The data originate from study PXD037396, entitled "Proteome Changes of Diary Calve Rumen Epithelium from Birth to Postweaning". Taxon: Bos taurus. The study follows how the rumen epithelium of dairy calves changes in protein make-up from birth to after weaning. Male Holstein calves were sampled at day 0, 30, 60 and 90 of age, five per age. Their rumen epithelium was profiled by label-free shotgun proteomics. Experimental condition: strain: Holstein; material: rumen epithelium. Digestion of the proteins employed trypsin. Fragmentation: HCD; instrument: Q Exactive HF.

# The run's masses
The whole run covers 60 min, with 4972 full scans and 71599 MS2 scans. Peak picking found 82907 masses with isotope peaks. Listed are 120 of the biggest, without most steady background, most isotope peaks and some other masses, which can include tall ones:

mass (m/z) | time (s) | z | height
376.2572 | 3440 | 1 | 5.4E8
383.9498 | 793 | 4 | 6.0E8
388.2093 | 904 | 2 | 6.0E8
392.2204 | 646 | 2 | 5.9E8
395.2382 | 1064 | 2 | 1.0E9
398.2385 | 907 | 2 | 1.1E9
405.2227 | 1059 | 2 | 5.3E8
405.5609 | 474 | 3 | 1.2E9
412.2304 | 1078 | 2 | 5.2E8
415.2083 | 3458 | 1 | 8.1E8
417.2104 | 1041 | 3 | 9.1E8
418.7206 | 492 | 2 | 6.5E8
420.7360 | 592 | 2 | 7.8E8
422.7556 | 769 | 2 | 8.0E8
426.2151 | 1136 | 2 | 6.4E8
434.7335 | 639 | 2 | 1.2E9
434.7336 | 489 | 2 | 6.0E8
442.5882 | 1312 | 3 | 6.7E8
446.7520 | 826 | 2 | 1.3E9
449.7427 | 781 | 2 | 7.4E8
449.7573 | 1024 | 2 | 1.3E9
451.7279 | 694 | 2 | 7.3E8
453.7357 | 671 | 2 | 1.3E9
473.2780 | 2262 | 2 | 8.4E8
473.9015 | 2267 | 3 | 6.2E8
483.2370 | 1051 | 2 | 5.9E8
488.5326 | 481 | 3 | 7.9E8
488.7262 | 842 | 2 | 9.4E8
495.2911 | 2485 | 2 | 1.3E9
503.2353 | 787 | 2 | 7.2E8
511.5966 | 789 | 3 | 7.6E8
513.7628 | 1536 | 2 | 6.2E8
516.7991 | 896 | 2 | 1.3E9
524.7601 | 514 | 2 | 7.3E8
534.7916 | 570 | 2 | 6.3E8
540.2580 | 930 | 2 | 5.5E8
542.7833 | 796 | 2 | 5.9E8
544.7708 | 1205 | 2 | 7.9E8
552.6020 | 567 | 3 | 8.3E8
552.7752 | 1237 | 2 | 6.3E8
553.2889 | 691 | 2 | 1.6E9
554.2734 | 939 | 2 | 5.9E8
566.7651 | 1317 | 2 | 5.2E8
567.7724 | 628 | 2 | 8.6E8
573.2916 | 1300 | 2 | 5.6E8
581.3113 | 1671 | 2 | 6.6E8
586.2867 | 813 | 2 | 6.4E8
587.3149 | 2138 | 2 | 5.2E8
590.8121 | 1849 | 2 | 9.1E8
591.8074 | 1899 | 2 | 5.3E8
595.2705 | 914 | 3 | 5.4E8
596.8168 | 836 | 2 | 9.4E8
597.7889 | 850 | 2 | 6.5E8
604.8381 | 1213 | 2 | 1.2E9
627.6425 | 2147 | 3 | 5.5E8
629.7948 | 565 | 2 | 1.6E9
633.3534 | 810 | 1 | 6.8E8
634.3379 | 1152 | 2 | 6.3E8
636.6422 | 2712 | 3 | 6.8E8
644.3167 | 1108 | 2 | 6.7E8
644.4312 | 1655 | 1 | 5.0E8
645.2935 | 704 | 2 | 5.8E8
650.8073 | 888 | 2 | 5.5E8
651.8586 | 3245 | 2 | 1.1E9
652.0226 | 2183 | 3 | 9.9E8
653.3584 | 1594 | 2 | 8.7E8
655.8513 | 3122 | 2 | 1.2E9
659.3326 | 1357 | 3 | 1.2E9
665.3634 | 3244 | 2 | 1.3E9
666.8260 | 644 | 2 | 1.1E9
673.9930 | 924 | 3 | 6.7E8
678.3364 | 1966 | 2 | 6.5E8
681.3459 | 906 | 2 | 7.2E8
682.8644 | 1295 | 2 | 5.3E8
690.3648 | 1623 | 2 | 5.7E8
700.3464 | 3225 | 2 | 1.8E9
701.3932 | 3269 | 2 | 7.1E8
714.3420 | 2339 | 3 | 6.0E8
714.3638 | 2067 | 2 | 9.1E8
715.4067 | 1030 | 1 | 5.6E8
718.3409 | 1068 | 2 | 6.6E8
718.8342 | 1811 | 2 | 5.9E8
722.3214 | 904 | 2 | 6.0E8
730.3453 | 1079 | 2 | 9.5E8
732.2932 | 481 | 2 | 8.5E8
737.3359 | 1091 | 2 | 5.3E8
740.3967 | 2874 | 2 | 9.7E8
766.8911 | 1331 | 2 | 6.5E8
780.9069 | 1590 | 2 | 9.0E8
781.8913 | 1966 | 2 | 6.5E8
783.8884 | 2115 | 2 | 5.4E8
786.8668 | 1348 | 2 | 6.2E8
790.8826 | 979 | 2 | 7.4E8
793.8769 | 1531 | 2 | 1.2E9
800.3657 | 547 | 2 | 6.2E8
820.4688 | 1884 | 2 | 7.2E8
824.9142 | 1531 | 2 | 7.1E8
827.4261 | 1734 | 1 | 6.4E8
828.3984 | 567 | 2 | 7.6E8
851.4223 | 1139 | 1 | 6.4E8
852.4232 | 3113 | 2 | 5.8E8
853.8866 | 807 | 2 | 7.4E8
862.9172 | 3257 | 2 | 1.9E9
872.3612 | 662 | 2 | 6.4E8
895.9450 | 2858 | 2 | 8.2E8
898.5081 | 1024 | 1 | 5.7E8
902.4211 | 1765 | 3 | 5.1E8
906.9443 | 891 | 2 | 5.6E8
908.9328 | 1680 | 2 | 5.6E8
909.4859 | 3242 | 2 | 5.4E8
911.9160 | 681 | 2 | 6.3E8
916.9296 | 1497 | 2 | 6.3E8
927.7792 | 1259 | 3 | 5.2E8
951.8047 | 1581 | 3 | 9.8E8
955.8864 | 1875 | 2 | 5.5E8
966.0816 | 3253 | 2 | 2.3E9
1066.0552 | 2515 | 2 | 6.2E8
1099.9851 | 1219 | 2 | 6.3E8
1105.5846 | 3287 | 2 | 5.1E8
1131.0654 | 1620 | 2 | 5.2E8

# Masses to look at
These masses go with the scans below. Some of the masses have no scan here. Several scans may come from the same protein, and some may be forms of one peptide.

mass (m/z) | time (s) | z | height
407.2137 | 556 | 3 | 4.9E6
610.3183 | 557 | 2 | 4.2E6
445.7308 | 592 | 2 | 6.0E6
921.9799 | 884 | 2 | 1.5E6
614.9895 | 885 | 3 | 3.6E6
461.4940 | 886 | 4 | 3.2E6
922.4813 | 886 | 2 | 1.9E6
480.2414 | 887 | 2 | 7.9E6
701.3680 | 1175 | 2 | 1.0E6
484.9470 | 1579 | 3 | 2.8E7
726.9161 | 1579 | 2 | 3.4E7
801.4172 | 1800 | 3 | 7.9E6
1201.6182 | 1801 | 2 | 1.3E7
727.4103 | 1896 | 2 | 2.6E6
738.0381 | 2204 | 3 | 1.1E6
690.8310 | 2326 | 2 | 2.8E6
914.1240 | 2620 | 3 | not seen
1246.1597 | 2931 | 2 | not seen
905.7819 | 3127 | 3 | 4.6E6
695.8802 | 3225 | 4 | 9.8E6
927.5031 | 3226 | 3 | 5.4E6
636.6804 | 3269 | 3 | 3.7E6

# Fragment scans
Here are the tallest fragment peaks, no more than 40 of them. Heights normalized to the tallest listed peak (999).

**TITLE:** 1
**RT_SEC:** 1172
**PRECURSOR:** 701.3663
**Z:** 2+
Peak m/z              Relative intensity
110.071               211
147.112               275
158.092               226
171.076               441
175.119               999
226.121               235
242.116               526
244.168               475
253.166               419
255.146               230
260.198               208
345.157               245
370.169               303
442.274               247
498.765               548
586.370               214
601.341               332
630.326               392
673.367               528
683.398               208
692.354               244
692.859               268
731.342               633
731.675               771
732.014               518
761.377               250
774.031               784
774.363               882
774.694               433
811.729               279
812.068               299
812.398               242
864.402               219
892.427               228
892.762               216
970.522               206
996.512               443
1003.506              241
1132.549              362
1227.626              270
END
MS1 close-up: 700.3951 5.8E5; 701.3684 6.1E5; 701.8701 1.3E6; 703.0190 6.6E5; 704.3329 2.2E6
Labelled peaks: [(158.092, "y1-NH3"), (175.119, "y1"), (253.166, "b2-NH3"), (692.859, "precursor-NH3(2+)"), (761.377, "y7"), (970.522, "b8"), (1003.506, "y9"), (1132.549, "y10"), (1227.626, "b11")]
Ranking:
#1 IRELEETVAGER | probable
Source protein: Lamin-B2 (LMNB2, F1MJI7)

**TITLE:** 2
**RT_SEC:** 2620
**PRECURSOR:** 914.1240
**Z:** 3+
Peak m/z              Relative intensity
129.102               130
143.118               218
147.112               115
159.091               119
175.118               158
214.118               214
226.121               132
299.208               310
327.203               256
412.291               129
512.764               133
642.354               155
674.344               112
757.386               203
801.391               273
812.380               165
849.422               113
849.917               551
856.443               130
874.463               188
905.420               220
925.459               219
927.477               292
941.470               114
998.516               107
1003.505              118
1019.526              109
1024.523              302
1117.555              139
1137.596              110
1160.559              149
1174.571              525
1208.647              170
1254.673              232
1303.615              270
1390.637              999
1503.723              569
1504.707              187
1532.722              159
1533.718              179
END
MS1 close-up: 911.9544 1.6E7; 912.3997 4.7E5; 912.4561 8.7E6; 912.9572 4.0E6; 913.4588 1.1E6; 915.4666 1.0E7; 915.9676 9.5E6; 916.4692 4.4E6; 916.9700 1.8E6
Labelled peaks: [(129.102, "y1-H2O"), (143.118, "a2"), (147.112, "y1"), (512.764, "b10(2+)"), (642.354, "y6"), (757.386, "y7"), (812.380, "b8"), (849.917, "y16-H2O(2+)"), (856.443, "y8"), (925.459, "b9"), (1019.526, "y9"), (1024.523, "b10"), (1137.596, "b11"), (1208.647, "b12"), (1532.722, "y14"), (1533.718, "y14+i")]
Ranking:
#1 IGC[Carbamidomethyl]HGSSLLVLAPSEAEYVN[Deamidated]SLASHK | probable
Source protein: ATP-dependent RNA helicase (DDX31, A0AAA9RRF7)

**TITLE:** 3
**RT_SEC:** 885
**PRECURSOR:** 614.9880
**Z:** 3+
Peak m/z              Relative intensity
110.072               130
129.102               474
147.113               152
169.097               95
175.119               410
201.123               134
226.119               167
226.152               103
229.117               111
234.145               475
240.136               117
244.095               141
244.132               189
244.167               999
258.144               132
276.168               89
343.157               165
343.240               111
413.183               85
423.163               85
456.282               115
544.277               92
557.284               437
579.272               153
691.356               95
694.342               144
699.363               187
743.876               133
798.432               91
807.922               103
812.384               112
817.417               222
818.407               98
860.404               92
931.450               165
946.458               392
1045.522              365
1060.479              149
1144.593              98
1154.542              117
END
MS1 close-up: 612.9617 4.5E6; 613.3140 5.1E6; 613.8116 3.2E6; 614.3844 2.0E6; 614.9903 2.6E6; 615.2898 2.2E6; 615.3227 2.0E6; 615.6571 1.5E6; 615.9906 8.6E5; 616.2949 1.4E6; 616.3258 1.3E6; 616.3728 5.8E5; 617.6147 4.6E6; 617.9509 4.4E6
Labelled peaks: [(129.102, "y1-H2O"), (147.113, "y1"), (201.123, "a2"), (229.117, "b2"), (234.145, "y2"), (343.157, "internal VNE"), (456.282, "b4"), (694.342, "y12(2+)"), (699.363, "b6"), (743.876, "y13(2+)"), (798.432, "b7"), (807.922, "y14(2+)"), (817.417, "y7"), (946.458, "y8"), (1045.522, "y9"), (1144.593, "y10")]
Ranking:
#1 IDKVNEVVETNRPDSK | confident
Source protein: 26S proteasome non-ATPase regulatory subunit 6 (PSMD6, Q3T0B2)

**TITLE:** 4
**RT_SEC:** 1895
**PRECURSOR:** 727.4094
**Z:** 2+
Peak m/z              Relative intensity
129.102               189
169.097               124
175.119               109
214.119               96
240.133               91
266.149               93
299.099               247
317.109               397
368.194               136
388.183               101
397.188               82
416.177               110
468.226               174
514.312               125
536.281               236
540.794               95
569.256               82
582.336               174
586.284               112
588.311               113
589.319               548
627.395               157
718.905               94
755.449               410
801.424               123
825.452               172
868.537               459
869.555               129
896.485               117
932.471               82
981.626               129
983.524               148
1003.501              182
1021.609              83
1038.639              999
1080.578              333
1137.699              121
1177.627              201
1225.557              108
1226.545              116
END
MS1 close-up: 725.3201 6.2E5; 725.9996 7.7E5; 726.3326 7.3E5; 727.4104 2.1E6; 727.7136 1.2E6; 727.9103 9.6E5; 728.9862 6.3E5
Labelled peaks: [(129.102, "y1-H2O"), (299.099, "b3-H2O"), (317.109, "b3"), (388.183, "a4"), (416.177, "b4"), (514.312, "y4"), (569.256, "b6-NH3"), (586.284, "b6"), (627.395, "y5"), (718.905, "precursor-NH3(2+)"), (755.449, "y6"), (868.537, "y7"), (981.626, "y8"), (1021.609, "y9-NH3"), (1038.639, "y9"), (1137.699, "y10")]
Ranking:
#1 NSN[Deamidated]VGLIQLNRPK | possible
#2 N[Deamidated]SNVGLIQLNRPK | possible
Source protein: Enoyl-CoA hydratase, mitochondrial (ECHS1, Q58DM8)

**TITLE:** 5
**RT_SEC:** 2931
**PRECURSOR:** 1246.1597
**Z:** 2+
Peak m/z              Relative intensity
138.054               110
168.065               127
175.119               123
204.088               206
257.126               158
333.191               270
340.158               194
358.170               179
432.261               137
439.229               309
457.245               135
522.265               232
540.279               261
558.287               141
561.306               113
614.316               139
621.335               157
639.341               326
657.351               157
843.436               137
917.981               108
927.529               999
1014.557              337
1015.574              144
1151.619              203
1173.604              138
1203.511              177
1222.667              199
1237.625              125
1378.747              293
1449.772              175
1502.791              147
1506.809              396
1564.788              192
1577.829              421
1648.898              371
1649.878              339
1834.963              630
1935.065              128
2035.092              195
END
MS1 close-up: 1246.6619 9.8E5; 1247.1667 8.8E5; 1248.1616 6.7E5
Labelled peaks: [(257.126, "b3"), (333.191, "y2"), (340.158, "b4-H2O"), (358.170, "b4"), (432.261, "y3"), (439.229, "b5-H2O"), (457.245, "b5"), (540.279, "b6-H2O"), (558.287, "b6"), (639.341, "b7-H2O"), (657.351, "b7"), (843.436, "b8"), (917.981, "y18(2+)"), (927.529, "y8"), (1014.557, "y9"), (1151.619, "y10"), (1173.604, "y23-NH3(2+)"), (1222.667, "y11"), (1237.625, "precursor-NH3(2+)"), (1378.747, "y13"), (1449.772, "y14"), (1506.809, "y15"), (1564.788, "b17"), (1577.829, "y16"), (1648.898, "y17"), (1834.963, "y18"), (2035.092, "y20")]
Ranking:
#1 AGQTVTVWAAGAGVAHSPPSTLVWK | confident
Source protein: Lamin-B2 (LMNB2, F1MJI7)

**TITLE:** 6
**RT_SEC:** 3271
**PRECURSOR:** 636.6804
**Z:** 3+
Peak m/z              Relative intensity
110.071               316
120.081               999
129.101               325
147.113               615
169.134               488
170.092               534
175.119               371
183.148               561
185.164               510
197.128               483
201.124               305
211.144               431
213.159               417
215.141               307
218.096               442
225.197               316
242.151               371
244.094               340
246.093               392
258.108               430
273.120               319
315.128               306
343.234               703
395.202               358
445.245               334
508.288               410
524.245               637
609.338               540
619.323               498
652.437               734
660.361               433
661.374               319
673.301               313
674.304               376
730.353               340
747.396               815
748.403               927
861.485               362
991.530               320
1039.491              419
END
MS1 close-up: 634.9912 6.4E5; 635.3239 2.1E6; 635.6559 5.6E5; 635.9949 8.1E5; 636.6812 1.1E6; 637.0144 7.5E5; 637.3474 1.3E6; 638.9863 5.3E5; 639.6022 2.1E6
Labelled peaks: [(120.081, "imm. F"), (129.101, "y1-H2O"), (147.113, "y1"), (185.164, "a2"), (213.159, "b2"), (1039.491, "y10")]
Ranking:
#1 VILPSFLVSGGDGFQMIK | possible
Source protein: 5'-nucleotidase (NT5E, Q05927), if the peptide is right

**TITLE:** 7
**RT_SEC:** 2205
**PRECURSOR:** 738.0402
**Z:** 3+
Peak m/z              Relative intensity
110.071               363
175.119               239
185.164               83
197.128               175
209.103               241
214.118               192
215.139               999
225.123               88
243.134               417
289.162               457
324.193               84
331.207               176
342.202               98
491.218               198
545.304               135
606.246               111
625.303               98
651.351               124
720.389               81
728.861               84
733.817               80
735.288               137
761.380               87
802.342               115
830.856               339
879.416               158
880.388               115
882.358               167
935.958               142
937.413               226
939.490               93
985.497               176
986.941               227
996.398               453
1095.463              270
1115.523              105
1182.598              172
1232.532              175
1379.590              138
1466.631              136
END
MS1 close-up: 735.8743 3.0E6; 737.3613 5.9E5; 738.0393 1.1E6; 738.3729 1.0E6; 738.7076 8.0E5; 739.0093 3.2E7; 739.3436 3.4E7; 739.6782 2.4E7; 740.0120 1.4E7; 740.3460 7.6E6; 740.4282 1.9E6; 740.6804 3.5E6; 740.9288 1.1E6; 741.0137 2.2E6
Labelled peaks: [(175.119, "y1"), (215.139, "a2"), (225.123, "b2-H2O"), (243.134, "b2"), (324.193, "b3-H2O"), (331.207, "y3"), (342.202, "b3"), (545.304, "y5"), (761.380, "y7"), (879.416, "y15(2+)"), (935.958, "y16(2+)"), (985.497, "y17(2+)")]
Ranking:
#1 EIVIEERPDQELTDVN[Deamidated]GVR | probable
Source protein: Methylthioribose-1-phosphate isomerase (MRI1, Q2NL31)

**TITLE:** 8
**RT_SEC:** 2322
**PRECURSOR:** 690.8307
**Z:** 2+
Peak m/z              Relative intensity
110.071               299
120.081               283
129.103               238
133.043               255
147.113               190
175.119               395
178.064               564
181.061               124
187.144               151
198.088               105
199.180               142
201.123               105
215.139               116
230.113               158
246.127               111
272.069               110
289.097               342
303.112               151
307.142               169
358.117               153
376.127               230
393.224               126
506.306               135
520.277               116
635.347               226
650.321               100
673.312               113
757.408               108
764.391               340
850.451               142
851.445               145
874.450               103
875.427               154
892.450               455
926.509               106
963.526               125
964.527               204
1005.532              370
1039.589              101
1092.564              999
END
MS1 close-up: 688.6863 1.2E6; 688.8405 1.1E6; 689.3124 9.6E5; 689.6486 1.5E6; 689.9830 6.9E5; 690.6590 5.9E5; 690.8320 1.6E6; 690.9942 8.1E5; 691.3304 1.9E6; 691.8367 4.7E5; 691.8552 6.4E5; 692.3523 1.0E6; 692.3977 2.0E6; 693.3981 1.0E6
Labelled peaks: [(120.081, "imm. F"), (133.043, "a1"), (175.119, "y1"), (201.123, "internal SL"), (272.069, "b2-NH3"), (289.097, "b2"), (358.117, "b3-H2O"), (376.127, "b3"), (393.224, "y3"), (506.306, "y4"), (635.347, "y5"), (764.391, "y6"), (875.427, "y7-NH3"), (892.450, "y7"), (1005.532, "y8"), (1092.564, "y9")]
Ranking:
#1 C[Carbamidomethyl]QSLQEELAFR | confident
Source protein: Lamin-B2 (LMNB2, F1MJI7)

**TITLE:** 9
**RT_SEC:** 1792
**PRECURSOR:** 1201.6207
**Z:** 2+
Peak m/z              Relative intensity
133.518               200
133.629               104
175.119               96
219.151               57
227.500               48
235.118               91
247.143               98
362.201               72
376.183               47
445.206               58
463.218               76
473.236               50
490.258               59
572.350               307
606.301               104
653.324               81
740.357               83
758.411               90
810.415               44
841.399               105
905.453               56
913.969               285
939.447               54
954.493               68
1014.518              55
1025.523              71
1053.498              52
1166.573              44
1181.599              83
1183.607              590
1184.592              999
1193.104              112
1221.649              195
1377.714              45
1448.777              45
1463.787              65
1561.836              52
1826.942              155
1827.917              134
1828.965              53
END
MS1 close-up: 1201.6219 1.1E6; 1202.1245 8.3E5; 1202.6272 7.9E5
Labelled peaks: [(219.151, "a2"), (235.118, "internal PH"), (247.143, "b2"), (362.201, "y3"), (376.183, "b3"), (445.206, "b4-H2O"), (463.218, "b4"), (473.236, "y4-NH3"), (490.258, "y4"), (606.301, "internal PHENK"), (653.324, "y5"), (740.357, "y6"), (810.415, "b7"), (841.399, "y7"), (905.453, "y16-NH3(2+)"), (913.969, "y16(2+)"), (939.447, "b8"), (954.493, "y8"), (1025.523, "y9"), (1053.498, "b9"), (1181.599, "b10"), (1193.104, "precursor-NH3(2+)"), (1221.649, "y11"), (1377.714, "b12"), (1448.777, "b13"), (1463.787, "y13"), (1561.836, "b14"), (1826.942, "y16")]
Ranking:
#1 VFESLPHENKPVALTSYQTNK | confident
Source protein: Cystatin-B (CSTB, P25417) (or a close relative)

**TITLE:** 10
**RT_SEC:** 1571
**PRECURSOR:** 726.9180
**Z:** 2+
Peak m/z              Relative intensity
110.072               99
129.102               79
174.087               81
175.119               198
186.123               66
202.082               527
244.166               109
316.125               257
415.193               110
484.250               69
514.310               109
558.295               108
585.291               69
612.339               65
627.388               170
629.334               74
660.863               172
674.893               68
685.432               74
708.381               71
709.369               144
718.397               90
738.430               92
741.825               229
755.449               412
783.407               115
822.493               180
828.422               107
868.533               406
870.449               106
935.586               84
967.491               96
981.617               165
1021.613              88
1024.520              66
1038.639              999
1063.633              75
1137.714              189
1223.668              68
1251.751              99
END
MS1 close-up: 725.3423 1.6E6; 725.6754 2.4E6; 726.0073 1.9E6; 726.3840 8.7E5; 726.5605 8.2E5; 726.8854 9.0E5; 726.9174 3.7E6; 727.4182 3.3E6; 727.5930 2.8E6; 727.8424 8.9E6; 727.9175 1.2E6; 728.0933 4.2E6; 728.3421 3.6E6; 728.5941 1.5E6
Labelled peaks: [(129.102, "y1-H2O"), (174.087, "a2"), (202.082, "b2"), (244.166, "y2"), (316.125, "b3"), (415.193, "b4"), (514.310, "y4"), (585.291, "b6"), (627.388, "y5"), (718.397, "precursor-NH3(2+)"), (738.430, "y6-NH3"), (755.449, "y6"), (868.533, "y7"), (981.617, "y8"), (1021.613, "y9-NH3"), (1038.639, "y9"), (1137.714, "y10"), (1251.751, "y11")]
Ranking:
#1 NSNVGLIQLNRPK | confident
Source protein: Enoyl-CoA hydratase, mitochondrial (ECHS1, Q58DM8)
Looks chimeric with: MPC[Carbamidomethyl]QLHQVIVAR (2+, m/z 726.38): y1 175.119, y6 685.432, y7 822.493, y9 1063.633, y10 1223.668

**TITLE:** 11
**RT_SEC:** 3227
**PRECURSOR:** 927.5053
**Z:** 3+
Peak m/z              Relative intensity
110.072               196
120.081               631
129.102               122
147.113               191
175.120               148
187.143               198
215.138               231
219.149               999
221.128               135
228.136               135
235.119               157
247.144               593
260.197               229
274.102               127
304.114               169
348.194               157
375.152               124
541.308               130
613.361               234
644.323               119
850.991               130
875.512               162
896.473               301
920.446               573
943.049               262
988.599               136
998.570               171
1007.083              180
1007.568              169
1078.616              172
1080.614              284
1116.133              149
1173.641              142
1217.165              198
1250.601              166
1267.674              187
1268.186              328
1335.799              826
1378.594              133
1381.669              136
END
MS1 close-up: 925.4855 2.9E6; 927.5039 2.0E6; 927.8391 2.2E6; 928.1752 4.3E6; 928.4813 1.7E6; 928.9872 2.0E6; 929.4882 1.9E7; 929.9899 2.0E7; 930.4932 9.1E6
Labelled peaks: [(110.072, "imm. H"), (120.081, "imm. F"), (129.102, "y1-H2O"), (147.113, "y1"), (187.143, "internal TI-CO"), (215.138, "internal TI"), (219.149, "a2"), (228.136, "internal IN"), (235.119, "internal HP"), (247.144, "b2"), (260.197, "y2"), (274.102, "internal SDA"), (304.114, "internal TSD"), (348.194, "b3"), (375.152, "internal TSDA"), (850.991, "y15(2+)"), (875.512, "y8"), (943.049, "y17(2+)"), (988.599, "y9"), (998.570, "y18-NH3(2+)"), (1007.083, "y18(2+)"), (1080.614, "y19(2+)"), (1116.133, "y20(2+)"), (1173.641, "y21(2+)"), (1217.165, "y22(2+)"), (1267.674, "y23(2+)"), (1268.186, "y23(2+)+i"), (1335.799, "y12")]
Ranking:
#1 VFTSDAFQALDLHPHLISTINTVLK | confident
Source protein: ATP-dependent RNA helicase (DDX31, A0AAA9RRF7)

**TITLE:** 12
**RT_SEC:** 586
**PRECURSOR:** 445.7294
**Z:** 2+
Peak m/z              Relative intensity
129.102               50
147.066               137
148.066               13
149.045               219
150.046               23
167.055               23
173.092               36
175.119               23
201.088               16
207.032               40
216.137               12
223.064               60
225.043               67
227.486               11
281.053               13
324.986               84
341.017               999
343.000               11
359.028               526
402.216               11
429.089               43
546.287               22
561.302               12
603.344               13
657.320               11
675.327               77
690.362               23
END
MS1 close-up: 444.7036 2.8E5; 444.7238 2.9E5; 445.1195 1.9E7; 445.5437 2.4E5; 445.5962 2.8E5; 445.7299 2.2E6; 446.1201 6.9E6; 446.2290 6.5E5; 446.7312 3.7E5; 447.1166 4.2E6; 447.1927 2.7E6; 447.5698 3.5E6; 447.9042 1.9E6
Labelled peaks: [(129.102, "y1-H2O"), (173.092, "a2"), (201.088, "b2"), (690.362, "y6")]
Ranking:
#1 AELEEATK | possible
Source protein: Lamin-B2 (LMNB2, F1MJI7), if the peptide is right

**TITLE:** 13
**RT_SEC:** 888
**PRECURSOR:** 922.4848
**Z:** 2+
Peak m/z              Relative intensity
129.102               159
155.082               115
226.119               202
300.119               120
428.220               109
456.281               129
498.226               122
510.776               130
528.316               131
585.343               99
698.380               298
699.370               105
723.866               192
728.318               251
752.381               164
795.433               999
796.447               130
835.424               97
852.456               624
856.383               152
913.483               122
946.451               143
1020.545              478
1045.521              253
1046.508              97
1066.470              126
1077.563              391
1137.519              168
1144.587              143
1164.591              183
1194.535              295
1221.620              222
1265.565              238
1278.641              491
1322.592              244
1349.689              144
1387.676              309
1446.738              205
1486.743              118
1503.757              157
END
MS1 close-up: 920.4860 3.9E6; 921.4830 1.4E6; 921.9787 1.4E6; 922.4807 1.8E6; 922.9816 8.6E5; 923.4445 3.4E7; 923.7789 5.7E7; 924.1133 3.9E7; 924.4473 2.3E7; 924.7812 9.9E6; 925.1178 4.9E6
Labelled peaks: [(129.102, "y1-H2O"), (456.281, "b4"), (699.370, "b6"), (946.451, "y8"), (1045.521, "y9"), (1144.587, "y10"), (1387.676, "y12"), (1486.743, "y13")]
Ranking:
#1 IDKVNEVVETNRPDSK with an M+1 precursor | probable
Source protein: 26S proteasome non-ATPase regulatory subunit 6 (PSMD6, Q3T0B2)

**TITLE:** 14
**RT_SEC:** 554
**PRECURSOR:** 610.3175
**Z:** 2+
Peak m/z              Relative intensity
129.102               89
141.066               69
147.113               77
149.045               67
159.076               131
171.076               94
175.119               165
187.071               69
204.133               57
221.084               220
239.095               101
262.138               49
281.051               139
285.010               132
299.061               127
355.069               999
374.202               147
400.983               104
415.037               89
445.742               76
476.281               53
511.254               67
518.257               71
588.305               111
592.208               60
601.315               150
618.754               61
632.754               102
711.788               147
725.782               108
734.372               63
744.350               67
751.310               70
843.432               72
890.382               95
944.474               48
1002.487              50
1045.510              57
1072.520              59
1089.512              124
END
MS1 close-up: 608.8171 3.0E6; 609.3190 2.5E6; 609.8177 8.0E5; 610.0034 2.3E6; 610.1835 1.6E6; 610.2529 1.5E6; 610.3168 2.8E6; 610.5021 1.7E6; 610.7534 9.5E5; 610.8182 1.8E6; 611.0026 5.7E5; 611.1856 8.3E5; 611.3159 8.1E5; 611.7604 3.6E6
Labelled peaks: [(175.119, "y1"), (445.742, "y7(2+)"), (476.281, "y4"), (588.305, "y5-NH3"), (601.315, "precursor-H2O(2+)"), (734.372, "y6"), (744.350, "b6"), (843.432, "b7"), (944.474, "b8"), (1002.487, "y8-NH3"), (1045.510, "b9"), (1089.512, "y9-NH3")]
Ranking:
#1 ISEREEVTTR | confident
Source protein: Lamin-B2 (LMNB2, F1MJI7)

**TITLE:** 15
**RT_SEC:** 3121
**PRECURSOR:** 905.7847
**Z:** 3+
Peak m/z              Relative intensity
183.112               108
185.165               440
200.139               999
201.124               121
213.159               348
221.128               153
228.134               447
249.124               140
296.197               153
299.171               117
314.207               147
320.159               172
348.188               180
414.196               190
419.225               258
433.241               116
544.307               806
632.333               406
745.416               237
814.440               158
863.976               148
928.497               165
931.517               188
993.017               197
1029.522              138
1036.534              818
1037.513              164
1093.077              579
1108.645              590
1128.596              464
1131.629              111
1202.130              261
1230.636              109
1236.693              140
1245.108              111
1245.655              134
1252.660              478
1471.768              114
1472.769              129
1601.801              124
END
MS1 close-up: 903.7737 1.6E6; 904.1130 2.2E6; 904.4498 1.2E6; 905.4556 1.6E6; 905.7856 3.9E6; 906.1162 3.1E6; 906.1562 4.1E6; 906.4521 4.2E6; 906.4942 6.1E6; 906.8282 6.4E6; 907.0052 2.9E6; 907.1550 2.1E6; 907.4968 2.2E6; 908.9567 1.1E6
Labelled peaks: [(200.139, "a2"), (228.134, "b2"), (299.171, "b3"), (414.196, "b4"), (544.307, "y5"), (1029.522, "y19(2+)"), (1230.636, "y11"), (1472.769, "y13"), (1601.801, "y14")]
Ranking:
#1 NIADLMTQAGVEELDSENKIPATQK | probable
Source protein: Heat shock factor-binding protein 1 (HSBP1, Q3ZC22)

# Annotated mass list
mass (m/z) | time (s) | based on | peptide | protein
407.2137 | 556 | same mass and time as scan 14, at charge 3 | ISEREEVTTR | LMNB2
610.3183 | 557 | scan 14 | ISEREEVTTR | LMNB2
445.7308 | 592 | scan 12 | AELEEATK (uncertain) | LMNB2, if the peptide is right
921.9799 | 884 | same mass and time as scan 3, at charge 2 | IDKVNEVVETNRPDSK | PSMD6
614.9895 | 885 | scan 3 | IDKVNEVVETNRPDSK | PSMD6
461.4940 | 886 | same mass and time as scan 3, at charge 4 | IDKVNEVVETNRPDSK | PSMD6
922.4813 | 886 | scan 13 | IDKVNEVVETNRPDSK with an M+1 precursor | PSMD6
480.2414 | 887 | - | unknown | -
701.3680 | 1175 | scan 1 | IRELEETVAGER | LMNB2
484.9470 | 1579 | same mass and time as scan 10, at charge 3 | NSNVGLIQLNRPK | ECHS1
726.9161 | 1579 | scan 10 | NSNVGLIQLNRPK | ECHS1
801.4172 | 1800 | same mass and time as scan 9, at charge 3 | VFESLPHENKPVALTSYQTNK | CSTB (or a close relative)
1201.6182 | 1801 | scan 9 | VFESLPHENKPVALTSYQTNK | CSTB (or a close relative)
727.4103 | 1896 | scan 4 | NSN[Deamidated]VGLIQLNRPK (site uncertain) | ECHS1
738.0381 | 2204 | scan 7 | EIVIEERPDQELTDVN[Deamidated]GVR | MRI1
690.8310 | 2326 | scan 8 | C[Carbamidomethyl]QSLQEELAFR | LMNB2
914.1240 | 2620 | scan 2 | IGC[Carbamidomethyl]HGSSLLVLAPSEAEYVN[Deamidated]SLASHK | DDX31
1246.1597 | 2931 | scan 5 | AGQTVTVWAAGAGVAHSPPSTLVWK | LMNB2
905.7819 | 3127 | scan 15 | NIADLMTQAGVEELDSENKIPATQK | HSBP1
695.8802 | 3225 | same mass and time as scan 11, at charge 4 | VFTSDAFQALDLHPHLISTINTVLK | DDX31
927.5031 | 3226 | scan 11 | VFTSDAFQALDLHPHLISTINTVLK | DDX31
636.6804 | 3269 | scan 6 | VILPSFLVSGGDGFQMIK (uncertain) | NT5E, if the peptide is right

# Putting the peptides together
- Scans 1, 5, 8 and 14: 4 peptides of Lamin-B2 (LMNB2, F1MJI7). These scans cover residues 82-91, 216-226, 339-350 and 532-556 of its 628 residues. Scan 12 may belong here too.
- Scans 2 and 11: 2 peptides of ATP-dependent RNA helicase (DDX31, A0AAA9RRF7). These scans cover residues 128-152 and 524-549 of its 736 residues.